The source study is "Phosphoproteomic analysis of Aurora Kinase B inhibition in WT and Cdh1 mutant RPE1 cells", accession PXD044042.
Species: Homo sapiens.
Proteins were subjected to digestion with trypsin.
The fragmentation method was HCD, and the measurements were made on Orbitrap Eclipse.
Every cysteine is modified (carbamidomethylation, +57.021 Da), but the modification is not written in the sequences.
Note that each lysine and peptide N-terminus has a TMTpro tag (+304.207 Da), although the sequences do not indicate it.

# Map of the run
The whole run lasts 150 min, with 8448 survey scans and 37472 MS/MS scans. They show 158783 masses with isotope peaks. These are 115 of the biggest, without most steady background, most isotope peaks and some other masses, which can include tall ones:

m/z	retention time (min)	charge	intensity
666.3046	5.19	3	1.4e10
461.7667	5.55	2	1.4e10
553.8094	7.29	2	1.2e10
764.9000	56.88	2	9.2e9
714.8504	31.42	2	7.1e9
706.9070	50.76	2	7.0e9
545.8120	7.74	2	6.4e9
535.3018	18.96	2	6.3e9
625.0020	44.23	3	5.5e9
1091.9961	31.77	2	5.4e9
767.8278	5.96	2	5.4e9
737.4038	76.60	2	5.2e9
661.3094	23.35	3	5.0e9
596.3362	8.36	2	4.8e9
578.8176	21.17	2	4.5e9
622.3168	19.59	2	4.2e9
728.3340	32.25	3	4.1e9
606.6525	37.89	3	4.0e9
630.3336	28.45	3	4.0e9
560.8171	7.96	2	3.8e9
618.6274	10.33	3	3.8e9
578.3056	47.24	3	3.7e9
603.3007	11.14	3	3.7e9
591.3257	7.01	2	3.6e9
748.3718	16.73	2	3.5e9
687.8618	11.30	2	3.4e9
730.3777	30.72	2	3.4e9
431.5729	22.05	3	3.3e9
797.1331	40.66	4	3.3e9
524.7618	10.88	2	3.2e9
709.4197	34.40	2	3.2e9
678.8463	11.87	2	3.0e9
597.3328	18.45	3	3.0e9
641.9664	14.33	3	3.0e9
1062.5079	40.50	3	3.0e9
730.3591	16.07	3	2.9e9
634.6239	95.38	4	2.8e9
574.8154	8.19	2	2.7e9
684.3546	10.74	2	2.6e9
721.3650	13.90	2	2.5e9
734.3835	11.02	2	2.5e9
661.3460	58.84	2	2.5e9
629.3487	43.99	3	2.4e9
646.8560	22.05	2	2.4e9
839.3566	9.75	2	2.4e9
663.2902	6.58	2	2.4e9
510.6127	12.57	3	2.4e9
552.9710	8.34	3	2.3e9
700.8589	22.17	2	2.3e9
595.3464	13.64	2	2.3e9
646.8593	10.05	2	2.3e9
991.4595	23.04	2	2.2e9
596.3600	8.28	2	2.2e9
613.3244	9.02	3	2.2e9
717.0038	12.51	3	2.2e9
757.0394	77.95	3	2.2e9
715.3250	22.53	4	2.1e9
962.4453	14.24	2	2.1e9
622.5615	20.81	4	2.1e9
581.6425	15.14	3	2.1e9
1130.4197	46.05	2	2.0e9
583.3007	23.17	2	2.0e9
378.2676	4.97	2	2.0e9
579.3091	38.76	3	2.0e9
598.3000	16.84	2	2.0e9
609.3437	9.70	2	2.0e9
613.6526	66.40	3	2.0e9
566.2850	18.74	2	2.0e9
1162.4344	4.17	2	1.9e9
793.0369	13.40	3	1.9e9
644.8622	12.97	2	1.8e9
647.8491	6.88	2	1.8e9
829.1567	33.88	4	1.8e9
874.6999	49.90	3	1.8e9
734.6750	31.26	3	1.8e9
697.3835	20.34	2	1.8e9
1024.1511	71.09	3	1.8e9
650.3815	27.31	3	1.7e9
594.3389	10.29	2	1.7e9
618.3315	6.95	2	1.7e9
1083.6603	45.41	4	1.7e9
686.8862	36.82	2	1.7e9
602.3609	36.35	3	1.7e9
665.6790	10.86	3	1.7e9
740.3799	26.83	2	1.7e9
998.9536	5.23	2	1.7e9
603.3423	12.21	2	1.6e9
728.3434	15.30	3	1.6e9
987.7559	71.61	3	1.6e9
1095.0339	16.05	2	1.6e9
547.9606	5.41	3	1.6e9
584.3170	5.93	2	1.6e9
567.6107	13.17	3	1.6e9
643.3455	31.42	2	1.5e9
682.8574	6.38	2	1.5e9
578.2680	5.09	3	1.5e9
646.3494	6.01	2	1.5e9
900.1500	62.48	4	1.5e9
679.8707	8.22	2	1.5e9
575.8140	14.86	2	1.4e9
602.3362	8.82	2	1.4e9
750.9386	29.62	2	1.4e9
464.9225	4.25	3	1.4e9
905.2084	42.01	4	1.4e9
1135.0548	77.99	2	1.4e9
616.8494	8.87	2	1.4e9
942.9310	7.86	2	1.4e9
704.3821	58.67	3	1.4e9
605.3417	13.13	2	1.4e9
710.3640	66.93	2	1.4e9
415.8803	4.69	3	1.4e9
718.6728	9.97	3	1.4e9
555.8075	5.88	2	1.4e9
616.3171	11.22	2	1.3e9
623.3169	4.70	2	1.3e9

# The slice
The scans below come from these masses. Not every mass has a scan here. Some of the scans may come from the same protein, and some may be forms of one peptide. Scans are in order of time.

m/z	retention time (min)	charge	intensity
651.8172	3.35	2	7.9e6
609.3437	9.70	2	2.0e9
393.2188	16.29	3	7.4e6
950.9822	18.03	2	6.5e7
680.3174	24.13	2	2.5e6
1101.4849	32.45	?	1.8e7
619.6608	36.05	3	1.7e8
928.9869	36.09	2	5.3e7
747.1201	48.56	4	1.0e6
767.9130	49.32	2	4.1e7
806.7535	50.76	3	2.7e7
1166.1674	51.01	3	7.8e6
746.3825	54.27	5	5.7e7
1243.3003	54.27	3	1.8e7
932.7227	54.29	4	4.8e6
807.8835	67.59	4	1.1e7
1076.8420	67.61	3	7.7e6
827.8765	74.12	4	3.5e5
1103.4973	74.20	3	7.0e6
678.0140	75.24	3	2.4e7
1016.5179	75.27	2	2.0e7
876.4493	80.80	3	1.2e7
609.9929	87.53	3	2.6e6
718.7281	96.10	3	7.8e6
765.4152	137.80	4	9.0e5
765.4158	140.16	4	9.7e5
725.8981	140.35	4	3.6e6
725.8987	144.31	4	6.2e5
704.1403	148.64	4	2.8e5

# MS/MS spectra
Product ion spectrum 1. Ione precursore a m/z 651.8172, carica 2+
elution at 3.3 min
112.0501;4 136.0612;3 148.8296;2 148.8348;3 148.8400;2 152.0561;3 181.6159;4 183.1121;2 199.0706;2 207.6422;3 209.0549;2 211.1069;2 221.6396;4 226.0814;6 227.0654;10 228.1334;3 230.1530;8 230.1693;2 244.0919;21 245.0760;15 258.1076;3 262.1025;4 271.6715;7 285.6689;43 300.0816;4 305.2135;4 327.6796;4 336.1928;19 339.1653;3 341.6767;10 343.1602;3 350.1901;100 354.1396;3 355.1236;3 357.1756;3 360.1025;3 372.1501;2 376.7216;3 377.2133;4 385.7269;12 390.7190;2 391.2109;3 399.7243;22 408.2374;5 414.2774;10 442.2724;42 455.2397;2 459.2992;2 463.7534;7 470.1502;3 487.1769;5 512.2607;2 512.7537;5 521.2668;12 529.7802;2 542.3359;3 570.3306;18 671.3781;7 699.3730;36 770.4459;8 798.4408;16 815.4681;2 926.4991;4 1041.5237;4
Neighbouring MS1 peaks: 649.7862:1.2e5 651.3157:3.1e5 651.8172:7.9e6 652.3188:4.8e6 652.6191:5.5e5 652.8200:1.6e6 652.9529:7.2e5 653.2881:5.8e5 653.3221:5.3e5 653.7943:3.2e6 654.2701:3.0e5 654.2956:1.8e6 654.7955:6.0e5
Peak annotations: 262.1025 [y2 +QD], 442.2724 [b1 +H], 570.3306 [b2 +Q], 699.3730 [b3 +E], 798.4408 [b4 +V], 399.7243 [b4++], 926.4991 [b5 +Q], 463.7534 [b5++], 1041.5237 [b6 +D], 521.2668 [b6++], 244.0919 [y2-H2O], 245.0760 [y2-NH3], 360.1025 [y3-NH3], 487.1769 [y4-H2O], 390.7190 [b4-H2O++], 391.2109 [b4-NH3++], 455.2397 [b5-NH3++], 512.2607 [b6-H2O++], 512.7537 [b6-NH3++], 414.2774 [a1], 542.3359 [a2], 671.3781 [a3], 770.4459 [a4], 228.1334 [VQ internal], 258.1076 [QE internal], 339.1653 [QEV-H2O internal], 343.1602 [VQD internal], 357.1756 [QEV internal], 372.1501 [QDQ internal], 305.2135 [intact tag]
First choice: HQEVQDQD
Estimated confidence: very high
Protein: DNA-directed RNA polymerase I subunit RPA43 (POLR1F, Q3B726)

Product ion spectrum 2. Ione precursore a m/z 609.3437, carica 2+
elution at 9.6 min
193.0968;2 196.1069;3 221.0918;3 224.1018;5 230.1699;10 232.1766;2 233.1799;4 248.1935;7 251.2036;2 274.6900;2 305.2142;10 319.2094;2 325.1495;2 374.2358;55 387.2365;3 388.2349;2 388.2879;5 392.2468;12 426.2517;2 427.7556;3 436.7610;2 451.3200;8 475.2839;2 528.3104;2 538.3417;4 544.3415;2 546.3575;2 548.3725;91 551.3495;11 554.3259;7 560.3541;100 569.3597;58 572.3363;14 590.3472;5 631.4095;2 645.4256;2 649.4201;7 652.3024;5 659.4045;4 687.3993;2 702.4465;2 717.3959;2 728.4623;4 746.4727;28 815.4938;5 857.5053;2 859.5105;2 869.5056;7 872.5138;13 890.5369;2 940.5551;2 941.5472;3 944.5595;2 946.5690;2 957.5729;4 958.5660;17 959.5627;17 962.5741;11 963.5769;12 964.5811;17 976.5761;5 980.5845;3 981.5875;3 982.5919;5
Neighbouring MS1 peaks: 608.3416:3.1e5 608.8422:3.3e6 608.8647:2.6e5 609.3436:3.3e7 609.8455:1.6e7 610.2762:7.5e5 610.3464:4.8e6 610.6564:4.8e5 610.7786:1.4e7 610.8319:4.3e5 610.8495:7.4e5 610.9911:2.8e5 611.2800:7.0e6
Peak annotations: none made
First choice: no peptide assigned

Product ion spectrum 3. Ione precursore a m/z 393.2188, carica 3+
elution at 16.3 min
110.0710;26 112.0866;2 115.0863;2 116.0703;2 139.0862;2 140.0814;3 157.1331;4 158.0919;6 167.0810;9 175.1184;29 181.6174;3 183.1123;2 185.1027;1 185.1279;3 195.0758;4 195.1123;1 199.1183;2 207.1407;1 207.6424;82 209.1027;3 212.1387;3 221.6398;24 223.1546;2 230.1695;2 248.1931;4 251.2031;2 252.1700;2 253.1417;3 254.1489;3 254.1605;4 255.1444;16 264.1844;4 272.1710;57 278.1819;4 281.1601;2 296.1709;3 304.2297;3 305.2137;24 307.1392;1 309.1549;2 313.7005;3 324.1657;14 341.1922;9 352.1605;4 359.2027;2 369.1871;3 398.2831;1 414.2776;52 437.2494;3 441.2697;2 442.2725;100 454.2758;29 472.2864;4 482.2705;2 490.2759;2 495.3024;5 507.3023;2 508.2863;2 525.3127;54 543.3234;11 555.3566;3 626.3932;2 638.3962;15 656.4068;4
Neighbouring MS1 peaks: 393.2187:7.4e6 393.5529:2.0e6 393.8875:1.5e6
Peak annotations: 175.1184 [y1 +R], 272.1710 [y2 +P], 442.2725 [b1 +H], 221.6398 [b1++], 555.3566 [b2 +I], 278.1819 [b2++], 626.3932 [b3 +A], 313.7005 [b3++], 158.0919 [y1-NH3], 254.1605 [y2-H2O], 255.1444 [y2-NH3], 341.1922 [y3-H3PO4], 454.2758 [y4-H3PO4], 525.3127 [y5-H3PO4], 638.3962 [y6-H3PO4], 414.2776 [a1], 157.1331 [IA-CO internal], 185.1279 [IA internal], 110.0710 [H immonium], 112.0866 [R-NH3 immonium], 305.2137 [intact tag]
First choice: HIALS[+79.9663]PR
Estimated confidence: high
Could also be: HLALS[+79.9663]PR [very low]
Protein: DNA-directed RNA polymerase I subunit RPA43 (POLR1F, Q3B726) (or a close relative)

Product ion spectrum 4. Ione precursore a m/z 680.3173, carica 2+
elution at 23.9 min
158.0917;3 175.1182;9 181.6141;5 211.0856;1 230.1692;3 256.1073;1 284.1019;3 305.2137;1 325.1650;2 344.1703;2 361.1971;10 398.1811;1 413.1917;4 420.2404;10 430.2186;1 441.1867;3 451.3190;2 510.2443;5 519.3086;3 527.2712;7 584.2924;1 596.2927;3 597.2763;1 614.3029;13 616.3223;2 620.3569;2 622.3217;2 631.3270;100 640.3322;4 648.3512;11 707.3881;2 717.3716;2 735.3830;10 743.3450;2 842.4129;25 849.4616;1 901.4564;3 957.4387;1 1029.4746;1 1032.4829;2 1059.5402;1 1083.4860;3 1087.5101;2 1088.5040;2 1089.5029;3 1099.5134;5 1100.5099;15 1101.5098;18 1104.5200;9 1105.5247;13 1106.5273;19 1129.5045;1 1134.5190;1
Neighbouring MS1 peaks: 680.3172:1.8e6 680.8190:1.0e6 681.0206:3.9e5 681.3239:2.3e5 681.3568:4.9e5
Peak annotations: 175.1182 [y1 +R], 361.1971 [y2 +W], 420.2404 [b1 +D], 519.3086 [b2 +V], 648.3512 [b3 +E], 735.3830 [b4 +S], 158.0917 [y1-NH3], 344.1703 [y2-NH3], 430.2186 [y3-H3PO4], 527.2712 [y4-H3PO4], 614.3029 [y5-H3PO4], 743.3450 [y6-H3PO4], 842.4129 [y7-H3PO4], 717.3716 [b4-H2O], 901.4564 [b6-H3PO4], 620.3569 [a3], 707.3881 [a4], 631.3270 [prec-H3PO4++], 305.2137 [intact tag]
First choice: DVESPS[+79.9663]WR
Estimated confidence: very high
Protein: Unconventional myosin-Ic (MYO1C, O00159)

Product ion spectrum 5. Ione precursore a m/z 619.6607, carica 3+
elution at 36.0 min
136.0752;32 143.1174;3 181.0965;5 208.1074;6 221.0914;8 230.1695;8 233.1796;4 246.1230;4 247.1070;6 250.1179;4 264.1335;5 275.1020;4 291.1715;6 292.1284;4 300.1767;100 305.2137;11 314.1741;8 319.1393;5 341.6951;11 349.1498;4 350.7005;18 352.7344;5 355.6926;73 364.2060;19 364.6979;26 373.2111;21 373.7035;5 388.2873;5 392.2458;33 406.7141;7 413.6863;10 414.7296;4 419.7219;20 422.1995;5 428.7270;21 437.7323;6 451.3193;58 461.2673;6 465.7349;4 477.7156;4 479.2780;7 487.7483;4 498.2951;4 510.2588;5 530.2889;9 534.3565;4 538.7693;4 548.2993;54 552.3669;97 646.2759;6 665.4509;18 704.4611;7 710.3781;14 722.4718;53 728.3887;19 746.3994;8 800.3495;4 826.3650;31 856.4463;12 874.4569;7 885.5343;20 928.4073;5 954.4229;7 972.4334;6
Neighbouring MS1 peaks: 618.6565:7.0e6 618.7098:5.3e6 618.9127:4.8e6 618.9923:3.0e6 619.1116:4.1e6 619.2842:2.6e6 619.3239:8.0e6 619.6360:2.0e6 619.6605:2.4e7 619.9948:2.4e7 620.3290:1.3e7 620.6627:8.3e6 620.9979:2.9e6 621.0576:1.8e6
Peak annotations: 451.3193 [y1 +K], 552.3669 [y2 +T], 665.4509 [y3 +L], 722.4718 [y4 +G], 885.5343 [y5 +Y], 392.2458 [b1 +S], 479.2780 [b2 +S], 646.2759 [b3 +S[+79.9663]], 972.4334 [b6 +PTQ], 534.3565 [y2-H2O], 704.4611 [y4-H2O], 352.7344 [y4-H2O++], 498.2951 [y6-H2O++], 461.2673 [b2-H2O], 548.2993 [b3-H3PO4], 746.3994 [b5-H3PO4], 826.3650 [b5-H2O], 874.4569 [b6-H3PO4], 954.4229 [b6-H2O], 221.0914 [YG internal], 264.1335 [QY-CO internal], 292.1284 [QY internal], 349.1498 [QYG internal], 136.0752 [Y immonium], 305.2137 [intact tag]
First choice: SSS[+79.9663]PTQYGLTK
Estimated confidence: very high
Protein: Mitogen-activated protein kinase kinase kinase 20 (MAP3K20, Q9NYL2)

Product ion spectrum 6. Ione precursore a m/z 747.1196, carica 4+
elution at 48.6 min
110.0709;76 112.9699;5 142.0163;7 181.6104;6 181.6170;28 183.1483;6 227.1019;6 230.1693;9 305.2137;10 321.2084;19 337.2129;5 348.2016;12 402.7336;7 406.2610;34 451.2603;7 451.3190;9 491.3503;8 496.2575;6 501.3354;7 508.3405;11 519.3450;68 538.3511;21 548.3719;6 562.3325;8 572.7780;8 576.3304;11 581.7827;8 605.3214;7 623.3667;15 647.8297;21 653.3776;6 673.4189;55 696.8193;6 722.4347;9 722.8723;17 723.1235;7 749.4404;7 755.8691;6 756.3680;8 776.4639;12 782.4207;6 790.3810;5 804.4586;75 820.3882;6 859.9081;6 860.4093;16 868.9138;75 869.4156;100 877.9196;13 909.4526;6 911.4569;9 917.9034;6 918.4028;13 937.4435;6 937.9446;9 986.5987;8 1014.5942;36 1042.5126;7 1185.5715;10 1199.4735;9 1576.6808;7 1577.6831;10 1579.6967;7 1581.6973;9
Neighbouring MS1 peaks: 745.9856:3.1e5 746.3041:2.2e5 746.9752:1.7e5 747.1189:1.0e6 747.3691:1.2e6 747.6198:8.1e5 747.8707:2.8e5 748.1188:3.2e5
Peak annotations: 451.3190 [y1 +K], 538.3511 [y2 +S], 653.3776 [y3 +D], 782.4207 [y4 +E], 911.4569 [y5 +E], 696.8193 [y9++], 917.9034 [y13++], 406.2610 [b1 +T], 519.3450 [b2 +I], 673.4189 [b4 +PG], 804.4586 [b5 +M], 1014.5942 [b7 +PL], 576.3304 [b8++ +H], 647.8297 [y9-H3PO4++], 755.8691 [y11-H3PO4++], 820.3882 [y12-H3PO4++], 868.9138 [y13-H3PO4++], 937.4435 [y14-H3PO4++], 1042.5126 [y16-H3PO4++], 501.3354 [b2-H2O], 491.3503 [a2], 776.4639 [a5], 986.5987 [a7], 227.1019 [PE internal], 348.2016 [PLH internal], 496.2575 [PGMPL internal], 110.0709 [H immonium], 305.2137 [intact tag], 756.3680 [y11-H3PO4++ M+1], 869.4156 [y13-H3PO4++ M+1], 918.4028 [y13++ M+1], 937.9446 [y14-H3PO4++ M+1]
First choice: TIPGMPLHPETDSRAS[+79.9663]EEDSK
Estimated confidence: low
Could also be: TIPGMPLHPETDS[+79.9663]RASEEDSK [low]
Protein: Mitogen-activated protein kinase kinase kinase 20 (MAP3K20, Q9NYL2)

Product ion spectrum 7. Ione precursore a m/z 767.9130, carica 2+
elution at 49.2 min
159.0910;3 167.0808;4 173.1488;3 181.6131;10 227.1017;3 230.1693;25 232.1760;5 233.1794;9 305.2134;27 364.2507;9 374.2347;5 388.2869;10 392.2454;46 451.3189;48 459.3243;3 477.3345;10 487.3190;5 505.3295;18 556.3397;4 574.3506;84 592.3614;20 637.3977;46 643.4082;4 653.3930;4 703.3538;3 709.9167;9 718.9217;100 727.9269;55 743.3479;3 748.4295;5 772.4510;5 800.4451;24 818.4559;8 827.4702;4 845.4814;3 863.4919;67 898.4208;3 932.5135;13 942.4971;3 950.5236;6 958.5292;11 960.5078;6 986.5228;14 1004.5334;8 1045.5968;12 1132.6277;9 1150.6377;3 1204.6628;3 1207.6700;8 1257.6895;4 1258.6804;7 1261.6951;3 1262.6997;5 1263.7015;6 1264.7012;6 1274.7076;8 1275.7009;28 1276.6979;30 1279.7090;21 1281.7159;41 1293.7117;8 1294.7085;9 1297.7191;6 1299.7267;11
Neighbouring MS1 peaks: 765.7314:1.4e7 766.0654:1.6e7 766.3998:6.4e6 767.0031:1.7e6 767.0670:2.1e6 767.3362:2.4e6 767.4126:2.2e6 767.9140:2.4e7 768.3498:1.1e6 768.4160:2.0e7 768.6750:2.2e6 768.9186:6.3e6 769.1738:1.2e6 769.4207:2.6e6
Peak annotations: 451.3189 [y1 +K], 637.3977 [y2 +W], 863.4919 [y4 +PE], 392.2454 [b1 +S], 505.3295 [b2 +I], 898.4208 [b5 +S[+79.9663]PE], 748.4295 [y3-H2O], 845.4814 [y4-H2O], 932.5135 [y5-H3PO4], 1045.5968 [y6-H3PO4], 487.3190 [b2-H2O], 574.3506 [b3-H3PO4], 800.4451 [b5-H3PO4], 986.5228 [b6-H3PO4], 364.2507 [a1], 477.3345 [a2], 718.9217 [prec-H3PO4++], 227.1017 [PE internal], 159.0910 [W immonium], 305.2134 [intact tag]
First choice: SIS[+79.9663]PEWK
Estimated confidence: very high
Protein: Unconventional myosin-Ic (MYO1C, O00159)

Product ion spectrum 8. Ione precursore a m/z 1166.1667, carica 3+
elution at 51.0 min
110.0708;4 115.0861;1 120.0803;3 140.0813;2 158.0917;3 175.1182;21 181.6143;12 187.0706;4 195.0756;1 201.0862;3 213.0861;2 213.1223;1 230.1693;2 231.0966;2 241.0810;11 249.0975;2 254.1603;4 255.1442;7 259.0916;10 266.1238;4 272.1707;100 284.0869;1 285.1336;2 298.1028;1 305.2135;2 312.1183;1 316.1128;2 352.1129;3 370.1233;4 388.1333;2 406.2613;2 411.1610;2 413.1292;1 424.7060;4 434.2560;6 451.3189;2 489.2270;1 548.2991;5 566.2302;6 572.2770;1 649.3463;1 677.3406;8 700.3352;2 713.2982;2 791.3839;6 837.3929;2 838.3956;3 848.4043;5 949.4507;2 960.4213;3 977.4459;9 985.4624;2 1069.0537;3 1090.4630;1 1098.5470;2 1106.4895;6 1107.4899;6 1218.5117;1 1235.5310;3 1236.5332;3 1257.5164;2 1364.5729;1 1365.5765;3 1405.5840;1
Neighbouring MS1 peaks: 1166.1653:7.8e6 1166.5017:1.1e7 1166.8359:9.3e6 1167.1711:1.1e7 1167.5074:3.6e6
Peak annotations: 175.1182 [y1 +R], 272.1707 [y2 +P], 572.2770 [y5 +QGD], 700.3352 [y6 +Q], 837.3929 [y7 +H], 434.2560 [b1 +E], 548.2991 [b2 +N], 677.3406 [b3 +E], 791.3839 [b4 +N], 848.4043 [b5 +G], 977.4459 [b6 +E], 1106.4895 [b7 +E], 1235.5310 [b8 +E], 1364.5729 [b9 +E], 158.0917 [y1-NH3], 254.1603 [y2-H2O], 255.1442 [y2-NH3], 960.4213 [b6-NH3], 1218.5117 [b8-NH3], 406.2613 [a1], 649.3463 [a3], 949.4507 [a6], 187.0706 [GE internal], 201.0862 [EA internal], 213.0861 [DP internal], 231.0966 [EE-CO internal], 241.0810 [EE-H2O internal], 259.0916 [EE internal], 266.1238 [HQ internal], 285.1336 [FH internal], 298.1028 [GEE-H2O internal], 316.1128 [GEE internal], 370.1233 [EEE-H2O internal], 388.1333 [EEE internal], 110.0708 [H immonium], 120.0803 [F immonium], 305.2135 [intact tag], 1107.4899 [b7 M+1], 1236.5332 [b8 M+1]
First choice: ENENGEEEEEEAEFGEEDLFHQQGDPR
Estimated confidence: very high
Protein: Lamin-B2 (LMNB2, Q03252)

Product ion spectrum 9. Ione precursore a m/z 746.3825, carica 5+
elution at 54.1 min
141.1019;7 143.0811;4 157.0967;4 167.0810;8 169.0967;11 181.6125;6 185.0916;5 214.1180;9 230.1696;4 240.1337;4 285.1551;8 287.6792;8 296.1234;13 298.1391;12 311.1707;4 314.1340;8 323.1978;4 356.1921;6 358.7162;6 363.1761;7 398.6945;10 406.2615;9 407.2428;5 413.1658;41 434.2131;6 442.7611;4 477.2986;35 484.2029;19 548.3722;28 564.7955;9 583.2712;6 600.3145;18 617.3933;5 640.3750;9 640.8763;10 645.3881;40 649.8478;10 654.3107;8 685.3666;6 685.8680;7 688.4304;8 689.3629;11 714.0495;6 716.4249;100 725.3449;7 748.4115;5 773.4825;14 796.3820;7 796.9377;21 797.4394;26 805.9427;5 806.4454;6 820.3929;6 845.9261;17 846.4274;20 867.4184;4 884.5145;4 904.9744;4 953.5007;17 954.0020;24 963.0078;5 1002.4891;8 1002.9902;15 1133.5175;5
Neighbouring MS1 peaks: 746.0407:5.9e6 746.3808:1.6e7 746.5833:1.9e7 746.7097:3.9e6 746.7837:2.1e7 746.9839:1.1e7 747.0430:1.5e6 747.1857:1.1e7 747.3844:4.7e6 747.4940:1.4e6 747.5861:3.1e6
Peak annotations: 548.3722 [y2 +PK], 773.4825 [y4 +PQ], 689.3629 [y9++], 845.9261 [y12++ +PSE], 1002.4891 [y15++ +PSE], 406.2615 [b1 +T], 477.2986 [b2 +A], 645.3881 [b4 +PA], 716.4249 [b5 +A], 884.5145 [b7 +PA], 640.3750 [y9-H3PO4++], 748.4115 [y11-H3PO4++], 796.9377 [y12-H3PO4++], 904.9744 [y14-H3PO4++], 953.5007 [y15-H3PO4++], 617.3933 [a4], 688.4304 [a5], 141.1019 [AP-CO internal], 143.0811 [AA internal], 157.0967 [PS-CO internal], 167.0810 [PS-H2O internal], 169.0967 [AP internal], 185.0916 [PS internal], 214.1180 [AAA internal], 240.1337 [APA internal], 285.1551 [AAAA internal], 296.1234 [PSE-H2O internal], 298.1391 [PAE internal], 311.1707 [APAA internal], 314.1340 [PSE internal], 413.1658 [PAED internal], 484.2029 [PAEDA internal], 583.2712 [PAEDAV internal], 640.8763 [y9-H3PO4++ M+1], 797.4394 [y12-H3PO4++ M+1], 846.4274 [y12++ M+1], 954.0020 [y15-H3PO4++ M+1], 1002.9902 [y15++ M+1]
First choice: TAPAAPAEDAVAAAAAAPSEPSEPSRPS[+79.9663]PQPK
Estimated confidence: moderate
Could also be: TAPAAPAEDAVAAAAAAPSEPSEPS[+79.9663]RPSPQPK [very low]
Protein: Pleckstrin homology-like domain family A member 2 (PHLDA2, Q53GA4)

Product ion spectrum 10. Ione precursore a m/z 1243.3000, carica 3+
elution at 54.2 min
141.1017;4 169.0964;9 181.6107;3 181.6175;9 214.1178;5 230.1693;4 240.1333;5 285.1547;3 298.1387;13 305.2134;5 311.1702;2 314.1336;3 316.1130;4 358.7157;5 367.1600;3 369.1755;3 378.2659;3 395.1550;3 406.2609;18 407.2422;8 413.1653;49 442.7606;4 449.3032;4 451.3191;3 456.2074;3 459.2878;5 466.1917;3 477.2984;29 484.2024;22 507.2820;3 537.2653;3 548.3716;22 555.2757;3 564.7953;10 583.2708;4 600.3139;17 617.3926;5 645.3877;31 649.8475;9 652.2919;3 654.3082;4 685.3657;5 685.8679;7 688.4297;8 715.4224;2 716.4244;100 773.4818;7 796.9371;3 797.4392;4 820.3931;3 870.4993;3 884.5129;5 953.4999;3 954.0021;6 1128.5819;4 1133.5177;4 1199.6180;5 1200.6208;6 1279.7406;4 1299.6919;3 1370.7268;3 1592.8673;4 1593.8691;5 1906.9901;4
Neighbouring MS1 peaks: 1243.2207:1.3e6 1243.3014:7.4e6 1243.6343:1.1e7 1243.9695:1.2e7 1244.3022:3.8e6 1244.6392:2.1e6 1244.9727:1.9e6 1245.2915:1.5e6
Peak annotations: 451.3191 [y1 +K], 548.3716 [y2 +P], 773.4818 [y4 +PQ], 406.2609 [b1 +T], 477.2984 [b2 +A], 645.3877 [b4 +PA], 716.4244 [b5 +A], 884.5129 [b7 +PA], 1128.5819 [b9 +ED], 1199.6180 [b10 +A], 1279.7406 [y9-H3PO4], 1592.8673 [y12-H3PO4], 796.9371 [y12-H3PO4++], 953.4999 [y15-H3PO4++], 459.2878 [b2-H2O], 378.2659 [a1], 449.3032 [a2], 617.3926 [a4], 688.4297 [a5], 141.1017 [AP-CO internal], 169.0964 [AP internal], 214.1178 [AAA internal], 240.1333 [APA internal], 285.1547 [AAAA internal], 298.1387 [PAE internal], 311.1702 [APAA internal], 314.1336 [PSE internal], 316.1130 [AED internal], 369.1755 [APAE internal], 413.1653 [PAED internal], 484.2024 [PAEDA internal], 537.2653 [PAAPAE internal], 583.2708 [PAEDAV internal], 305.2134 [intact tag], 797.4392 [y12-H3PO4++ M+1], 954.0021 [y15-H3PO4++ M+1], 1200.6208 [b10 M+1], 1593.8691 [y12-H3PO4 M+1]
First choice: TAPAAPAEDAVAAAAAAPSEPSEPSRPS[+79.9663]PQPK
Estimated confidence: moderate
Could also be: TAPAAPAEDAVAAAAAAPSEPSEPS[+79.9663]RPSPQPK [very low]
Protein: Pleckstrin homology-like domain family A member 2 (PHLDA2, Q53GA4)

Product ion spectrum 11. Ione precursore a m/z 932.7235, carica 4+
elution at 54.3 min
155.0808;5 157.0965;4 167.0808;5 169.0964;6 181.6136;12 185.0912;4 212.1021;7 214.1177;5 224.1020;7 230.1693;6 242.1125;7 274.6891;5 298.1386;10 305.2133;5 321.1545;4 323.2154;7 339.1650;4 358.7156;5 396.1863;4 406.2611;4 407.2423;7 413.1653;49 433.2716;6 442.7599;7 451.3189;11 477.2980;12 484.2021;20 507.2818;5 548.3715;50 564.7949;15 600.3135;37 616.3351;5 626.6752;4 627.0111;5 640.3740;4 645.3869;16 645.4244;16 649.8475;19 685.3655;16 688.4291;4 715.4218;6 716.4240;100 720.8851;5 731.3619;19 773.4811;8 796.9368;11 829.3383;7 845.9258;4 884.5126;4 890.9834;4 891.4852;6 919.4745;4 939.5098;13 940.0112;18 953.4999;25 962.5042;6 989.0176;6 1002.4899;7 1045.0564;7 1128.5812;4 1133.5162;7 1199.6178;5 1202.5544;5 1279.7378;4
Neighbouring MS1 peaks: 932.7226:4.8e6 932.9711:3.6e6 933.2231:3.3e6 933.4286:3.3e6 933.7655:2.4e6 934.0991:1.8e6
Peak annotations: 451.3189 [y1 +K], 548.3715 [y2 +P], 274.6891 [y2++], 773.4811 [y4 +PQ], 845.9258 [y12++], 1002.4899 [y15++ +PSE], 406.2611 [b1 +T], 477.2980 [b2 +A], 645.3869 [b4 +PA], 716.4240 [b5 +A], 884.5126 [b7 +PA], 1128.5812 [b9 +ED], 1199.6178 [b10 +A], 1279.7378 [y9-H3PO4], 640.3740 [y9-H3PO4++], 796.9368 [y12-H3PO4++], 953.4999 [y15-H3PO4++], 989.0176 [y16-H3PO4++], 688.4291 [a5], 214.1177 [AAA internal], 298.1386 [PAE internal], 413.1653 [PAED internal], 484.2021 [PAEDA internal], 305.2133 [intact tag]
First choice: TAPAAPAEDAVAAAAAAPSEPSEPSRPS[+79.9663]PQPK
Estimated confidence: moderate
Could also be: TAPAAPAEDAVAAAAAAPSEPSEPS[+79.9663]RPSPQPK [very low]
Protein: Pleckstrin homology-like domain family A member 2 (PHLDA2, Q53GA4)

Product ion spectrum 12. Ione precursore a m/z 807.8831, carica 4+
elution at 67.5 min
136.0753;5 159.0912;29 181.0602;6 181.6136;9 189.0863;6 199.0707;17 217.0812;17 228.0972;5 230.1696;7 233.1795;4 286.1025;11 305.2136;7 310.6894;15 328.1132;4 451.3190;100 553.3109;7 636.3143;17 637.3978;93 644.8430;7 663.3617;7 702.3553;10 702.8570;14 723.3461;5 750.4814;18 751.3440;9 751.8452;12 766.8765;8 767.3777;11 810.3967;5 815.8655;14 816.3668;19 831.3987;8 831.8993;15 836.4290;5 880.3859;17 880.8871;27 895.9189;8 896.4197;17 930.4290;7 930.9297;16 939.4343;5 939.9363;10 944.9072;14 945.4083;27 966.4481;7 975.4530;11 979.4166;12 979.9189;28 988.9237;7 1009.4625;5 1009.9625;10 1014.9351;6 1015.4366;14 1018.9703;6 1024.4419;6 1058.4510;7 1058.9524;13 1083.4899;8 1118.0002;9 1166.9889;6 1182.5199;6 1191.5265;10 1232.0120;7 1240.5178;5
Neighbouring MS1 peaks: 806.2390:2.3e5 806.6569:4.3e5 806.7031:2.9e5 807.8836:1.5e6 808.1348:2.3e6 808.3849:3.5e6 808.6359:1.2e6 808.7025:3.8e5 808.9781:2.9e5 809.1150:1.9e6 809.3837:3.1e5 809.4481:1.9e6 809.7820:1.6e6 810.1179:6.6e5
Peak annotations: 451.3190 [y1 +K], 637.3978 [y2 +W], 750.4814 [y3 +L], 636.3143 [b3 +SED], 723.3461 [b4 +S], 836.4290 [b5 +L], 553.3109 [b7++ +LR], 751.3440 [b10++ +NS[+79.9663]D], 815.8655 [b11++ +E], 880.3859 [b12++ +E], 944.9072 [b13++ +E], 310.6894 [y2-NH3++], 644.8430 [b9-H3PO4++], 702.3553 [b10-H3PO4++], 766.8765 [b11-H3PO4++], 831.3987 [b12-H3PO4++], 895.9189 [b13-H3PO4++], 939.4343 [b14-H3PO4++], 979.4166 [b14-H2O++], 979.9189 [b14-NH3++], 1014.9351 [b15-H2O++], 1015.4366 [b15-NH3++], 1058.4510 [b16-H2O++], 1058.9524 [b16-NH3++], 1166.9889 [b18-NH3++], 189.0863 [ES-CO internal], 199.0707 [ES-H2O internal], 217.0812 [ES internal], 159.0912 [W immonium], 305.2136 [intact tag], 702.8570 [b10-H3PO4++ M+1], 751.8452 [b10++ M+1], 767.3777 [b11-H3PO4++ M+1], 816.3668 [b11++ M+1], 831.8993 [b12-H3PO4++ M+1], 880.8871 [b12++ M+1], 896.4197 [b13-H3PO4++ M+1], 939.9363 [b14-H3PO4++ M+1], 945.4083 [b13++ M+1]
First choice: SEDSLLRNS[+79.9663]DEEESASESELWK
Estimated confidence: very high
Protein: Protein FRA10AC1 (FRA10AC1, Q70Z53)

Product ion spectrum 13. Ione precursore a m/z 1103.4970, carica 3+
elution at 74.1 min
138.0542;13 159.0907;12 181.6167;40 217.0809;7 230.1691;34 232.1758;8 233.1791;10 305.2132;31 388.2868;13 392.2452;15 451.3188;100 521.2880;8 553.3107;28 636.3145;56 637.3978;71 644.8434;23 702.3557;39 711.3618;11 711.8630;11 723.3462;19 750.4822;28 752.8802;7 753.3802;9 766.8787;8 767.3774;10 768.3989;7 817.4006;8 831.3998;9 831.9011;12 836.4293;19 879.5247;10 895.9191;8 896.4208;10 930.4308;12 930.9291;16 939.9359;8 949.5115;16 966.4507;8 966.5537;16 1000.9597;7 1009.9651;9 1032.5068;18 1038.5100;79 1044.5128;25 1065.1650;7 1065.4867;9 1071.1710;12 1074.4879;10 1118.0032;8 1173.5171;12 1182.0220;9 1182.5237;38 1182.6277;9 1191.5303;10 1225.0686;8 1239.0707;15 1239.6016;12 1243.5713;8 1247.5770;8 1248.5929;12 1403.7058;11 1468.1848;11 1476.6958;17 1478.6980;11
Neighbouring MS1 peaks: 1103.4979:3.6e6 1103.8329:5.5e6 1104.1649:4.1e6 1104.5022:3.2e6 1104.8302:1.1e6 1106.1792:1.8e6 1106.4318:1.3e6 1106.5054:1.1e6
Relative to scan 12, this peptide measures about 79.97 Da heavier. The peaks in common include scan 12's b3, b4, b5, b7++, y1, y2 and y3.
Peak annotations: 451.3188 [y1 +K], 637.3978 [y2 +W], 750.4822 [y3 +L], 879.5247 [y4 +E], 966.5537 [y5 +S], 1182.6277 [y7 +SE], 392.2452 [b1 +S], 521.2880 [b2 +E], 636.3145 [b3 +D], 723.3462 [b4 +S], 836.4293 [b5 +L], 949.5115 [b6 +L], 553.3107 [b7++ +R], 644.8434 [b9-H3PO4++], 1403.7058 [b10-H3PO4], 702.3557 [b10-H3PO4++], 766.8787 [b11-H3PO4++], 831.3998 [b12-H3PO4++], 895.9191 [b13-H3PO4++], 217.0809 [SE internal], 159.0907 [W immonium], 305.2132 [intact tag], 767.3774 [b11-H3PO4++ M+1], 831.9011 [b12-H3PO4++ M+1], 896.4208 [b13-H3PO4++ M+1]
First choice: SEDSLLRNS[+79.9663]DEEES[+79.9663]ASESELWK
Estimated confidence: high
Could also be: SEDSLLRNS[+79.9663]DEEESAS[+79.9663]ESELWK [very low]
Protein: Protein FRA10AC1 (FRA10AC1, Q70Z53)

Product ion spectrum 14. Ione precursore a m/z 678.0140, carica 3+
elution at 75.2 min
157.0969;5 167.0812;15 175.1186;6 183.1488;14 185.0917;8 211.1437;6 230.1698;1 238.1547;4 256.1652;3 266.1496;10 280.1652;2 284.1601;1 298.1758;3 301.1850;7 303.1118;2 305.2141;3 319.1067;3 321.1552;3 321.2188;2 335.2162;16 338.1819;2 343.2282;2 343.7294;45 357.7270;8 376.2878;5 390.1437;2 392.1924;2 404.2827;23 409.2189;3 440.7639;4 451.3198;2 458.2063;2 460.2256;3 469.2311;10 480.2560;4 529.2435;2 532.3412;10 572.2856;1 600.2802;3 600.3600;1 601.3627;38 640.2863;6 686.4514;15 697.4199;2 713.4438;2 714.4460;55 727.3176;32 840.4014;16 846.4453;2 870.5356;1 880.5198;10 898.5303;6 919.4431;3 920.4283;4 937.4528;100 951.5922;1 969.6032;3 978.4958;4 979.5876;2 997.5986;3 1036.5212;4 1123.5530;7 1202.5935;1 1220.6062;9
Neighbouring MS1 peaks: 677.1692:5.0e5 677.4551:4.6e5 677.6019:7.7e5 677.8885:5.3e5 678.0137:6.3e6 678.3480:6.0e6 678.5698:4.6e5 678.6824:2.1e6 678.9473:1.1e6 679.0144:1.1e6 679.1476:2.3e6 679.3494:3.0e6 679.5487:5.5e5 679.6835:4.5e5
Peak annotations: 175.1186 [y1 +R], 338.1819 [y2 +Y], 409.2189 [y3 +A], 480.2560 [y4 +A], 640.2863 [y5 +C], 727.3176 [y6 +S], 840.4014 [y7 +L], 937.4528 [y8 +P], 469.2311 [y8++], 1036.5212 [y9 +V], 1123.5530 [y10 +S], 1220.6062 [y11 +P], 404.2827 [b1 +V], 532.3412 [b2 +Q], 321.1552 [y2-NH3], 392.1924 [y3-NH3], 919.4431 [y8-H2O], 920.4283 [y8-NH3], 460.2256 [y8-H2O++], 1202.5935 [y11-H2O], 601.3627 [b3-H3PO4], 714.4460 [b4-H3PO4], 898.5303 [b6-H3PO4], 978.4958 [b6-H2O], 997.5986 [b7-H3PO4], 376.2878 [a1], 157.0969 [PS-CO internal], 167.0812 [PS-H2O internal], 183.1488 [LP-CO internal], 185.0917 [PS internal], 211.1437 [LP internal], 266.1496 [PSV-H2O internal], 280.1652 [LPS-H2O internal], 284.1601 [PSV internal], 298.1758 [LPS internal], 303.1118 [CAA internal], 319.1067 [SCA internal], 390.1437 [SCAA internal], 458.2063 [PLSC internal], 529.2435 [PLSCA internal], 600.2802 [PLSCAA internal], 305.2141 [intact tag]
First choice: VQS[+79.9663]LPSVPLSCAAYR
Estimated confidence: very high
Protein: Patatin-like phospholipase domain-containing protein 2 (PNPLA2, Q96AD5)

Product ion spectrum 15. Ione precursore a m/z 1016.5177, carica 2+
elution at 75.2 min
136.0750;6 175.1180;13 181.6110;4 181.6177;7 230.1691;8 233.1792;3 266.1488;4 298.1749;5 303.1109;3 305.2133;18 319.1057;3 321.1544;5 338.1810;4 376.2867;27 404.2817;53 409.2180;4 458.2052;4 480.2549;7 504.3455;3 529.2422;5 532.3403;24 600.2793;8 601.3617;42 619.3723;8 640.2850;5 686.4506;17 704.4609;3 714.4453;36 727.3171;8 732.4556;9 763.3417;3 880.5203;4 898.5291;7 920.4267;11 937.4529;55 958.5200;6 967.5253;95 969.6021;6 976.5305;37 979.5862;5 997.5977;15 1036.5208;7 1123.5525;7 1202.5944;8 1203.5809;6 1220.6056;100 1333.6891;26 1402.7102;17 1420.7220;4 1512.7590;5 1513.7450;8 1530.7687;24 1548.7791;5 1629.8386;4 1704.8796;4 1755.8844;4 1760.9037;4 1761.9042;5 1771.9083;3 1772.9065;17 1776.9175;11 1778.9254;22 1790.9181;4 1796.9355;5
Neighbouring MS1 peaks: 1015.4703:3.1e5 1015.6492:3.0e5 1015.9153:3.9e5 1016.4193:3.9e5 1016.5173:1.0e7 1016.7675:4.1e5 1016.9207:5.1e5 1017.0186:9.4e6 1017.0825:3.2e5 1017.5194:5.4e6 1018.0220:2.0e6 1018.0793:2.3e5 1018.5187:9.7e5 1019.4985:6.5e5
Same neutral mass as scan 14, in a different charge state and at about the same time. Shared peaks include that scan's y3, y4, y5, y6, y8, y9, y10 and y11.
Peak annotations: 175.1180 [y1 +R], 338.1810 [y2 +Y], 409.2180 [y3 +A], 480.2549 [y4 +A], 640.2850 [y5 +C], 727.3171 [y6 +S], 937.4529 [y8 +PL], 1036.5208 [y9 +V], 1123.5525 [y10 +S], 1220.6056 [y11 +P], 1333.6891 [y12 +L], 404.2817 [b1 +V], 532.3403 [b2 +Q], 321.1544 [y2-NH3], 920.4267 [y8-NH3], 1202.5944 [y11-H2O], 1203.5809 [y11-NH3], 1402.7102 [y13-H3PO4], 1530.7687 [y14-H3PO4], 601.3617 [b3-H3PO4], 714.4453 [b4-H3PO4], 898.5291 [b6-H3PO4], 997.5977 [b7-H3PO4], 376.2867 [a1], 504.3455 [a2], 967.5253 [prec-H3PO4++], 298.1749 [LPS internal], 303.1109 [CAA internal], 319.1057 [SCA internal], 458.2052 [PLSC internal], 529.2422 [PLSCA internal], 600.2793 [PLSCAA internal], 136.0750 [Y immonium], 305.2133 [intact tag]
First choice: VQS[+79.9663]LPSVPLSCAAYR
Estimated confidence: very high
Protein: Patatin-like phospholipase domain-containing protein 2 (PNPLA2, Q96AD5)

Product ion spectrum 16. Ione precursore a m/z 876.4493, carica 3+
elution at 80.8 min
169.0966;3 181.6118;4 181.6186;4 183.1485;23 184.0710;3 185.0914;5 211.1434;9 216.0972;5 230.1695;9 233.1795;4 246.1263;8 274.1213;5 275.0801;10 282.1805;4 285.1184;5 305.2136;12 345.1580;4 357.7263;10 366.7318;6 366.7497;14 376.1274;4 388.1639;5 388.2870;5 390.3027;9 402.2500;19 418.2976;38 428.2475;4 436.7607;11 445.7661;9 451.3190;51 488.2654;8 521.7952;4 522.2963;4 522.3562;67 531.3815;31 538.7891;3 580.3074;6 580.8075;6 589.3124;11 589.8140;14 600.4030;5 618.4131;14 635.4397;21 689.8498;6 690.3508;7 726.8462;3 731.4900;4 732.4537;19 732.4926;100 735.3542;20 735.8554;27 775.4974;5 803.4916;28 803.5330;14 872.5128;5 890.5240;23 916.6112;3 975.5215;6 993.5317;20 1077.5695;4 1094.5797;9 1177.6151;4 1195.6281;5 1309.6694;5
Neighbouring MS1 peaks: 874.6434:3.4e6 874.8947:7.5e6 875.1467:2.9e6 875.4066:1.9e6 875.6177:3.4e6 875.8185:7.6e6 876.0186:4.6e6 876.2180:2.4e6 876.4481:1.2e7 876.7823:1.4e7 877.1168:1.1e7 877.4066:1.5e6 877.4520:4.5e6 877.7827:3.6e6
Peak annotations: none made
First choice: no confident match

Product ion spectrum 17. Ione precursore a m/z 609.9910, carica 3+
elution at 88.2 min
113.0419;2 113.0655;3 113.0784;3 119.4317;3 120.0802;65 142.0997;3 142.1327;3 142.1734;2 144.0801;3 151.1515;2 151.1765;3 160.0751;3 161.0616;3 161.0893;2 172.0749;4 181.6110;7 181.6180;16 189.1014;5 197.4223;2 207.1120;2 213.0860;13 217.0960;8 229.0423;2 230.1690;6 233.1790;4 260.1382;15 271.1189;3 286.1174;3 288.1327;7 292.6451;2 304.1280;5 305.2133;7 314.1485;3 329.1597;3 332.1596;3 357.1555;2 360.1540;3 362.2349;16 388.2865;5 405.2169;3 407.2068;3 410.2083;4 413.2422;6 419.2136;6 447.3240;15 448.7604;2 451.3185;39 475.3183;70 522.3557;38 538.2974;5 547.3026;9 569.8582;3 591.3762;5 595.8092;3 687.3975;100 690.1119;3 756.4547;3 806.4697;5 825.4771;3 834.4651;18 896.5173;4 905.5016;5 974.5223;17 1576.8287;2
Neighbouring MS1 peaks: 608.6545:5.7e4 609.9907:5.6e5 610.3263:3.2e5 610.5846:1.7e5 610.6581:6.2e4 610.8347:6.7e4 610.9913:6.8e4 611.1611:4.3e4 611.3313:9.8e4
Peak annotations: 451.3185 [y1 +K], 522.3557 [y2 +A], 756.4547 [y4 +FS], 362.2349 [b1 +G], 475.3183 [b2 +L], 687.3975 [b4 +PD], 834.4651 [b5 +F], 905.5016 [b6 +A], 591.3762 [y3-H2O], 825.4771 [y5-H3PO4], 413.2422 [y5-H3PO4++], 896.5173 [y6-H3PO4], 448.7604 [y6-H3PO4++], 974.5223 [b7-H3PO4], 447.3240 [a2], 806.4697 [a5], 213.0860 [PD internal], 360.1540 [PDF internal], 120.0802 [F immonium], 305.2133 [intact tag]
First choice: GLPDFAS[+79.9663]FSAK
Estimated confidence: high
Protein: Peroxisomal 2,4-dienoyl-CoA reductase [(3E)-enoyl-CoA-producing] (DECR2, Q9NUI1)

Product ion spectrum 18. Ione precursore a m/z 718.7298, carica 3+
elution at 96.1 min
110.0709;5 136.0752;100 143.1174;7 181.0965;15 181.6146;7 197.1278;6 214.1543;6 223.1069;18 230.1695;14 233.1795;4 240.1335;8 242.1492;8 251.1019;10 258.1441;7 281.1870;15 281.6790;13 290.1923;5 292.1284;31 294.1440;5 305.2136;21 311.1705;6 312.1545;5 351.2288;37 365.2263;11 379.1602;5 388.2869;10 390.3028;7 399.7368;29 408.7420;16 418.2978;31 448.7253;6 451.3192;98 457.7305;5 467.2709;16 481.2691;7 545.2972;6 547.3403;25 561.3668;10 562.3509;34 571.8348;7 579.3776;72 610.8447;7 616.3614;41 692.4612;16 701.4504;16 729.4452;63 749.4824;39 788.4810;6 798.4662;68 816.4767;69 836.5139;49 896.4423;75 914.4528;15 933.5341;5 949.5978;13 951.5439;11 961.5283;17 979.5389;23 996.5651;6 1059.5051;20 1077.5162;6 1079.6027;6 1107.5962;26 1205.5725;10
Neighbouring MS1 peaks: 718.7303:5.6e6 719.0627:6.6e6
Peak annotations: 451.3192 [y1 +K], 579.3776 [y2 +Q], 290.1923 [y2++], 692.4612 [y3 +L], 749.4824 [y4 +G], 836.5139 [y5 +S], 949.5978 [y6 +L], 418.2978 [b1 +L], 547.3403 [b2 +E], 914.4528 [b5 +S[+79.9663]LS], 1077.5162 [b6 +Y], 1205.5725 [b7 +Q], 561.3668 [y2-H2O], 562.3509 [y2-NH3], 281.6790 [y2-NH3++], 616.3614 [b3-H3PO4], 729.4452 [b4-H3PO4], 816.4767 [b5-H3PO4], 896.4423 [b5-H2O], 979.5389 [b6-H3PO4], 1059.5051 [b6-H2O], 1107.5962 [b7-H3PO4], 390.3028 [a1], 214.1543 [QL-CO internal], 223.1069 [SY-CO internal], 240.1335 [LSG-H2O internal], 242.1492 [QL internal], 251.1019 [SY internal], 258.1441 [LSG internal], 292.1284 [YQ internal], 379.1602 [SYQ internal], 136.0752 [Y immonium], 305.2136 [intact tag]
First choice: LES[+79.9663]LSYQLSGLQK
Estimated confidence: very high
Protein: Lamin-B2 (LMNB2, Q03252)

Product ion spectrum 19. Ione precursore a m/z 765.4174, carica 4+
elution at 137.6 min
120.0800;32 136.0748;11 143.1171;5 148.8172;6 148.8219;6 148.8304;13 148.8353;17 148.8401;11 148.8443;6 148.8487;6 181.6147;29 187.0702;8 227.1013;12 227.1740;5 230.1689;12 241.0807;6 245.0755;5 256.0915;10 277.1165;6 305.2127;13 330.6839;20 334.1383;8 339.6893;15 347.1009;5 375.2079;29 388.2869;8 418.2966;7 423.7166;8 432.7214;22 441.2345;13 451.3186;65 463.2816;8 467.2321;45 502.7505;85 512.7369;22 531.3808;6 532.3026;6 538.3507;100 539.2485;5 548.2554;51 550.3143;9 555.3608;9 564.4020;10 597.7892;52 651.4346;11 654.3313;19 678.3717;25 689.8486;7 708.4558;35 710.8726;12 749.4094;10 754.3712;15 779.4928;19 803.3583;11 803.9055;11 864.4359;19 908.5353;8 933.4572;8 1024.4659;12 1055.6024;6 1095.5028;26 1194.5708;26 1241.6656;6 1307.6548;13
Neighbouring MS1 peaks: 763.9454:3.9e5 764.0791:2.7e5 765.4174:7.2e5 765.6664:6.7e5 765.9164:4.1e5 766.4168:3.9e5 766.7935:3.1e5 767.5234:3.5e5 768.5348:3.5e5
Peak annotations: 451.3186 [y1 +K], 538.3507 [y2 +S], 651.4346 [y3 +I], 708.4558 [y4 +G], 779.4928 [y5 +A], 908.5353 [y6 +E], 1055.6024 [y7 +F], 1241.6656 [y9 +GE], 463.2816 [b2 +GT], 550.3143 [b3 +S], 678.3717 [b4 +Q], 749.4094 [b5 +A], 864.4359 [b6 +D], 1024.4659 [b7 +C], 1095.5028 [b8 +A], 1194.5708 [b9 +V], 1307.6548 [b10 +L], 532.3026 [b3-H2O], 334.1383 [GEF internal], 347.1009 [ADC internal], 120.0800 [F immonium], 305.2127 [intact tag]
First choice: GTSQADCAVLIVAAGVGEFEAGISK
Estimated confidence: very high
Protein: Elongation factor 1-alpha 1 (EEF1A1, P68104) (or a close relative)

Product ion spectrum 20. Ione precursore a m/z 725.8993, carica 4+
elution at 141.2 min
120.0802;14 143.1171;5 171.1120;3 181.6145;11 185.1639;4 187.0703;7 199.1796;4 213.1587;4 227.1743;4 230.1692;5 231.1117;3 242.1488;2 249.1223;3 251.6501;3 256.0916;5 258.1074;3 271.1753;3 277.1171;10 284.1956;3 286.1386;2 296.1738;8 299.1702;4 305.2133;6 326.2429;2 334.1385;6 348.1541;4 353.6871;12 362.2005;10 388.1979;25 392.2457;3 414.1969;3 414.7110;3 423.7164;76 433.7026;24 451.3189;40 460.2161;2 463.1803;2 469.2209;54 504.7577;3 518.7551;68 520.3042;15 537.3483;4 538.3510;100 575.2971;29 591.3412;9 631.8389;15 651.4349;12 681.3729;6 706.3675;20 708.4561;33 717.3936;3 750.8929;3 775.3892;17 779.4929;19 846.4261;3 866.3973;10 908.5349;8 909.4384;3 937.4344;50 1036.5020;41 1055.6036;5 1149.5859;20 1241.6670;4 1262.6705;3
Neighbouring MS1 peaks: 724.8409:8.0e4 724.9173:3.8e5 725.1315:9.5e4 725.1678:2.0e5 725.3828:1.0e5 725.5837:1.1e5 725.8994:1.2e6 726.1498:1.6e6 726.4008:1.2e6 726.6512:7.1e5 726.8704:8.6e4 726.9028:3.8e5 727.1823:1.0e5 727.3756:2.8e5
Relative to scan 19, the neutral mass is about 158.07 Da lighter. Recurring here: scan 19's y1, y2, y3, y4, y5, y6, y7 and y9. Moved by the same mass: that scan's b3 to 392.2457 (b1 here), b4 to 520.3042 (b2 here), b5 to 591.3412 (b3 here), b6 to 706.3675 (b4 here), b7 to 866.3973 (b5 here).
Peak annotations: 451.3189 [y1 +K], 538.3510 [y2 +S], 651.4349 [y3 +I], 708.4561 [y4 +G], 779.4929 [y5 +A], 908.5349 [y6 +E], 1055.6036 [y7 +F], 1241.6670 [y9 +GE], 392.2457 [b1 +S], 520.3042 [b2 +Q], 591.3412 [b3 +A], 706.3675 [b4 +D], 866.3973 [b5 +C], 937.4344 [b6 +A], 1036.5020 [b7 +V], 1149.5859 [b8 +L], 1262.6705 [b9 +I], 909.4384 [a6], 143.1171 [AV-CO internal], 171.1120 [AV internal], 185.1639 [VL-CO internal], 187.0703 [AD internal], 199.1796 [LI-CO internal], 213.1587 [VL internal], 227.1743 [LI internal], 242.1488 [VAA internal], 249.1223 [EF-CO internal], 258.1074 [EAG internal], 277.1171 [EF internal], 284.1956 [AVL internal], 286.1386 [VGE internal], 299.1702 [VAAG internal], 326.2429 [VLI internal], 334.1385 [GEF internal], 348.1541 [FEA internal], 463.1803 [GEFE internal], 120.0802 [F immonium], 305.2133 [intact tag]
First choice: SQADCAVLIVAAGVGEFEAGISK
Estimated confidence: very high
Protein: Elongation factor 1-alpha 1 (EEF1A1, P68104) (or a close relative)

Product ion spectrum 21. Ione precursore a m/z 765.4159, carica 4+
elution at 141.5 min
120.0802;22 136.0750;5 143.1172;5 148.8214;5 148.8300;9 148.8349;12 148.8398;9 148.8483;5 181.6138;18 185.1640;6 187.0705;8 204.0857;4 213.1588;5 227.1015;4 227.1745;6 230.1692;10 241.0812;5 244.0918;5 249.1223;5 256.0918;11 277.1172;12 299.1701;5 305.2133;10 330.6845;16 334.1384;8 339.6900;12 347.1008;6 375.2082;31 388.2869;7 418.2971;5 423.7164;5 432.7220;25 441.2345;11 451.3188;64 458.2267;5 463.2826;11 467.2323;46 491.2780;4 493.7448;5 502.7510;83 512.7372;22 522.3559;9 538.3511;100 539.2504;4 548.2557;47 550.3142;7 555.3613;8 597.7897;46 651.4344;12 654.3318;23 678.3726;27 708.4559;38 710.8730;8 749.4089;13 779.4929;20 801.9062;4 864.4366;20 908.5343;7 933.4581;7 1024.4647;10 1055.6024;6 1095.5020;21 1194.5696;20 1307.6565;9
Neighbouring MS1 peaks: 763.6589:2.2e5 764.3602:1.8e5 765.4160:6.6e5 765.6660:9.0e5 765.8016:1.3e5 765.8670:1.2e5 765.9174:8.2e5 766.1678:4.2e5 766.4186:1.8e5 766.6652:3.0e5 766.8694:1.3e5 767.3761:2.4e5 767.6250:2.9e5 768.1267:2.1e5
Same precursor as scan 19, but 4 min later. Recurring here: that scan's b10, y1, y2, y3, y4, y5, y6 and y7.
Peak annotations: 451.3188 [y1 +K], 538.3511 [y2 +S], 651.4344 [y3 +I], 708.4559 [y4 +G], 779.4929 [y5 +A], 908.5343 [y6 +E], 1055.6024 [y7 +F], 463.2826 [b2 +GT], 550.3142 [b3 +S], 678.3726 [b4 +Q], 749.4089 [b5 +A], 864.4366 [b6 +D], 1024.4647 [b7 +C], 1095.5020 [b8 +A], 1194.5696 [b9 +V], 1307.6565 [b10 +L], 299.1701 [VAAG internal], 334.1384 [GEF internal], 347.1008 [ADC internal], 120.0802 [F immonium], 305.2133 [intact tag]
First choice: GTSQADCAVLIVAAGVGEFEAGISK
Estimated confidence: very high
Protein: Elongation factor 1-alpha 1 (EEF1A1, P68104) (or a close relative)

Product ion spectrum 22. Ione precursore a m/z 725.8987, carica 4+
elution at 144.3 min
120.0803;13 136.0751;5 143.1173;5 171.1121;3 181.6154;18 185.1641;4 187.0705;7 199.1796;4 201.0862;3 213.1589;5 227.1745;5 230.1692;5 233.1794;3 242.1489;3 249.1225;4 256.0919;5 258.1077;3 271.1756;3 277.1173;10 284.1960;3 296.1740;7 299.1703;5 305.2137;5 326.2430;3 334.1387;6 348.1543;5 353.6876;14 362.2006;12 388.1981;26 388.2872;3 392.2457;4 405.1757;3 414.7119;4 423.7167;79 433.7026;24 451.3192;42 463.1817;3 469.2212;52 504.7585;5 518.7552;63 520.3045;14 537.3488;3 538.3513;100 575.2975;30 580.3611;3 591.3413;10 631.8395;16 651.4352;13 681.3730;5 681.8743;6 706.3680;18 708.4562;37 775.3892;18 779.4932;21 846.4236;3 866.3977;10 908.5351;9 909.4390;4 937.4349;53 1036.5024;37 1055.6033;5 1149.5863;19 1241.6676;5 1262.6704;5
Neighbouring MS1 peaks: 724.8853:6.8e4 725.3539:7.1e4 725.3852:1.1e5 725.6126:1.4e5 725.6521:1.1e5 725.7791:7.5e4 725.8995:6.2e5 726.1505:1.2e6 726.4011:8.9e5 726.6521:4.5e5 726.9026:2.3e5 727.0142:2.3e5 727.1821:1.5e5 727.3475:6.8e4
The same precursor as scan 20, but 3 min later. Shared peaks include scan 20's y1, y2, y3, y4, y5, y6, y7 and y9.
Peak annotations: 451.3192 [y1 +K], 538.3513 [y2 +S], 651.4352 [y3 +I], 708.4562 [y4 +G], 779.4932 [y5 +A], 908.5351 [y6 +E], 1055.6033 [y7 +F], 1241.6676 [y9 +GE], 392.2457 [b1 +S], 520.3045 [b2 +Q], 591.3413 [b3 +A], 706.3680 [b4 +D], 866.3977 [b5 +C], 937.4349 [b6 +A], 1036.5024 [b7 +V], 1149.5863 [b8 +L], 1262.6704 [b9 +I], 909.4390 [a6], 143.1173 [AV-CO internal], 171.1121 [AV internal], 185.1641 [VL-CO internal], 187.0705 [AD internal], 199.1796 [LI-CO internal], 201.0862 [EA internal], 213.1589 [VL internal], 227.1745 [LI internal], 242.1489 [VAA internal], 249.1225 [EF-CO internal], 258.1077 [EAG internal], 277.1173 [EF internal], 284.1960 [AVL internal], 299.1703 [VAAG internal], 326.2430 [VLI internal], 334.1387 [GEF internal], 348.1543 [FEA internal], 405.1757 [FEAG internal], 463.1817 [GEFE internal], 120.0803 [F immonium], 305.2137 [intact tag]
First choice: SQADCAVLIVAAGVGEFEAGISK
Estimated confidence: very high
Protein: Elongation factor 1-alpha 1 (EEF1A1, P68104) (or a close relative)

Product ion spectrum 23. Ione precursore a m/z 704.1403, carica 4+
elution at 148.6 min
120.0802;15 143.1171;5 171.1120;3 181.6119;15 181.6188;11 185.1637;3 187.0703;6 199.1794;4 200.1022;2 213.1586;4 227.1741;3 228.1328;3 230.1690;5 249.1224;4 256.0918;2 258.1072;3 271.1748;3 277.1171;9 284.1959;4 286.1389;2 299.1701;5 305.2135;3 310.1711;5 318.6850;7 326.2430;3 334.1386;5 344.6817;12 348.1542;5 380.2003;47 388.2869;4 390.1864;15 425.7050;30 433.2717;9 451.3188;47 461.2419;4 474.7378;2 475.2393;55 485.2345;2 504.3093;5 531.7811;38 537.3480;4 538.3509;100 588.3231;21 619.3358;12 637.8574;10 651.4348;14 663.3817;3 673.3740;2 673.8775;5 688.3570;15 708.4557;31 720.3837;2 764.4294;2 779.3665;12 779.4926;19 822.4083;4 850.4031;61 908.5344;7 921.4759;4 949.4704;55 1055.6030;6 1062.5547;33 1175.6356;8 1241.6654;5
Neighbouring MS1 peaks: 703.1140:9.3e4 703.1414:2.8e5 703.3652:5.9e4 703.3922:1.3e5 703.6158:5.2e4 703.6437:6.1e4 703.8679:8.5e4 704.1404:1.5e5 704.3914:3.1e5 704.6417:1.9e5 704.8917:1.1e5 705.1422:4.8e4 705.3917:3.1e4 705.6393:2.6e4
Compared with scan 22, the neutral mass is about 87.03 Da lighter. Shared peaks include scan 22's y1, y2, y3, y4, y5, y6, y7 and y9. Shifted by that mass: scan 22's b2 to 433.2717 (b1 here), b3 to 504.3093 (b2 here), b4 to 619.3358 (b3 here), b5 to 779.3665 (b4 here), b6 to 850.4031 (b5 here).
Peak annotations: 451.3188 [y1 +K], 538.3509 [y2 +S], 651.4348 [y3 +I], 708.4557 [y4 +G], 779.4926 [y5 +A], 908.5344 [y6 +E], 1055.6030 [y7 +F], 1241.6654 [y9 +GE], 433.2717 [b1 +Q], 504.3093 [b2 +A], 619.3358 [b3 +D], 779.3665 [b4 +C], 850.4031 [b5 +A], 949.4704 [b6 +V], 1062.5547 [b7 +L], 1175.6356 [b8 +I], 822.4083 [a5], 921.4759 [a6], 143.1171 [AV-CO internal], 171.1120 [AV internal], 185.1637 [VL-CO internal], 187.0703 [AD internal], 199.1794 [LI-CO internal], 200.1022 [AAG internal], 213.1586 [VL internal], 227.1741 [LI internal], 228.1328 [AGV internal], 249.1224 [EF-CO internal], 258.1072 [EAG internal], 277.1171 [EF internal], 284.1959 [AVL internal], 286.1389 [VGE internal], 299.1701 [VAAG internal], 326.2430 [VLI internal], 334.1386 [GEF internal], 348.1542 [FEA internal], 120.0802 [F immonium], 305.2135 [intact tag]
First choice: QADCAVLIVAAGVGEFEAGISK
Estimated confidence: very high
Protein: Elongation factor 1-alpha 1 (EEF1A1, P68104) (or a close relative)

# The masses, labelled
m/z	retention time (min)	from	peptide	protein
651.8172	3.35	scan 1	HQEVQDQD	POLR1F
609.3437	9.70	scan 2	unknown	-
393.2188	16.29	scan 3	HIALS[+79.9663]PR	POLR1F (or a close relative)
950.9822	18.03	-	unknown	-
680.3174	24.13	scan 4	DVESPS[+79.9663]WR	MYO1C
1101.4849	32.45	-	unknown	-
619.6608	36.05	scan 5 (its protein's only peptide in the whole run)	SSS[+79.9663]PTQYGLTK	MAP3K20 (rests on one peptide)
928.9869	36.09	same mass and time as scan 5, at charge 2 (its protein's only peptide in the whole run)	SSS[+79.9663]PTQYGLTK	MAP3K20 (rests on one peptide)
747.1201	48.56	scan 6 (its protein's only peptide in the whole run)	TIPGMPLHPETDSRAS[+79.9663]EEDSK (site uncertain)	MAP3K20 (rests on one peptide)
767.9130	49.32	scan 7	SIS[+79.9663]PEWK	MYO1C
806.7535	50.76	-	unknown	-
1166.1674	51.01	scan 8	ENENGEEEEEEAEFGEEDLFHQQGDPR	LMNB2
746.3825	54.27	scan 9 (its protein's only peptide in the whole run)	TAPAAPAEDAVAAAAAAPSEPSEPSRPS[+79.9663]PQPK (site uncertain)	PHLDA2 (rests on one peptide)
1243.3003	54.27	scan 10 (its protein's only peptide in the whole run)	TAPAAPAEDAVAAAAAAPSEPSEPSRPS[+79.9663]PQPK (site uncertain)	PHLDA2 (rests on one peptide)
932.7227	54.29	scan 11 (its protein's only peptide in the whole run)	TAPAAPAEDAVAAAAAAPSEPSEPSRPS[+79.9663]PQPK (site uncertain)	PHLDA2 (rests on one peptide)
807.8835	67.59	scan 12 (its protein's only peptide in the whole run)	SEDSLLRNS[+79.9663]DEEESASESELWK	FRA10AC1 (rests on one peptide)
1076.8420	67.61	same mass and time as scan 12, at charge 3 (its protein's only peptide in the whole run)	SEDSLLRNS[+79.9663]DEEESASESELWK	FRA10AC1 (rests on one peptide)
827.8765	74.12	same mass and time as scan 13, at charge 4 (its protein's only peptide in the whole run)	SEDSLLRNS[+79.9663]DEEES[+79.9663]ASESELWK (site uncertain)	FRA10AC1 (rests on one peptide)
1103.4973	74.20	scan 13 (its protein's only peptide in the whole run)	SEDSLLRNS[+79.9663]DEEES[+79.9663]ASESELWK (site uncertain)	FRA10AC1 (rests on one peptide)
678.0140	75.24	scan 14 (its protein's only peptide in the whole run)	VQS[+79.9663]LPSVPLSCAAYR	PNPLA2 (rests on one peptide)
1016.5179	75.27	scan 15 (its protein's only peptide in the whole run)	VQS[+79.9663]LPSVPLSCAAYR	PNPLA2 (rests on one peptide)
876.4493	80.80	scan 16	unknown	-
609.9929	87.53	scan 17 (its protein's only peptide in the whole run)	GLPDFAS[+79.9663]FSAK	DECR2 (rests on one peptide)
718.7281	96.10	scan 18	LES[+79.9663]LSYQLSGLQK	LMNB2
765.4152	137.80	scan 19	GTSQADCAVLIVAAGVGEFEAGISK	EEF1A1 (or a close relative)
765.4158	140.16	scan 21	GTSQADCAVLIVAAGVGEFEAGISK	EEF1A1 (or a close relative)
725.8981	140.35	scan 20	SQADCAVLIVAAGVGEFEAGISK	EEF1A1 (or a close relative)
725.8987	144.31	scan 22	SQADCAVLIVAAGVGEFEAGISK	EEF1A1 (or a close relative)
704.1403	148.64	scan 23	QADCAVLIVAAGVGEFEAGISK	EEF1A1 (or a close relative)

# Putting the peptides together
- Scans 1 and 3: 2 peptides of DNA-directed RNA polymerase I subunit RPA43 (POLR1F, Q3B726). These scans cover residues 56-62 and 284-291 of its 338 residues. 1 of the peptides could also come from a close relative.
- Scans 4 and 7: 2 peptides of Unconventional myosin-Ic (MYO1C, O00159). These scans cover residues 405-412 and 862-868 of its 1063 residues.
- Scans 5 and 6: 2 peptides of Mitogen-activated protein kinase kinase kinase 20 (MAP3K20, Q9NYL2). These scans cover residues 635-645 and 742-762 of its 800 residues.
- Scans 8 and 18: 2 peptides of Lamin-B2 (LMNB2, Q03252). These scans cover residues 314-326 and 585-611 of its 620 residues.
- Scans 19, 20, 21, 22 and 23: 3 peptides of Elongation factor 1-alpha 1 (EEF1A1, P68104). These scans cover residues 105-129 of its 462 residues. Each could also come from a close relative.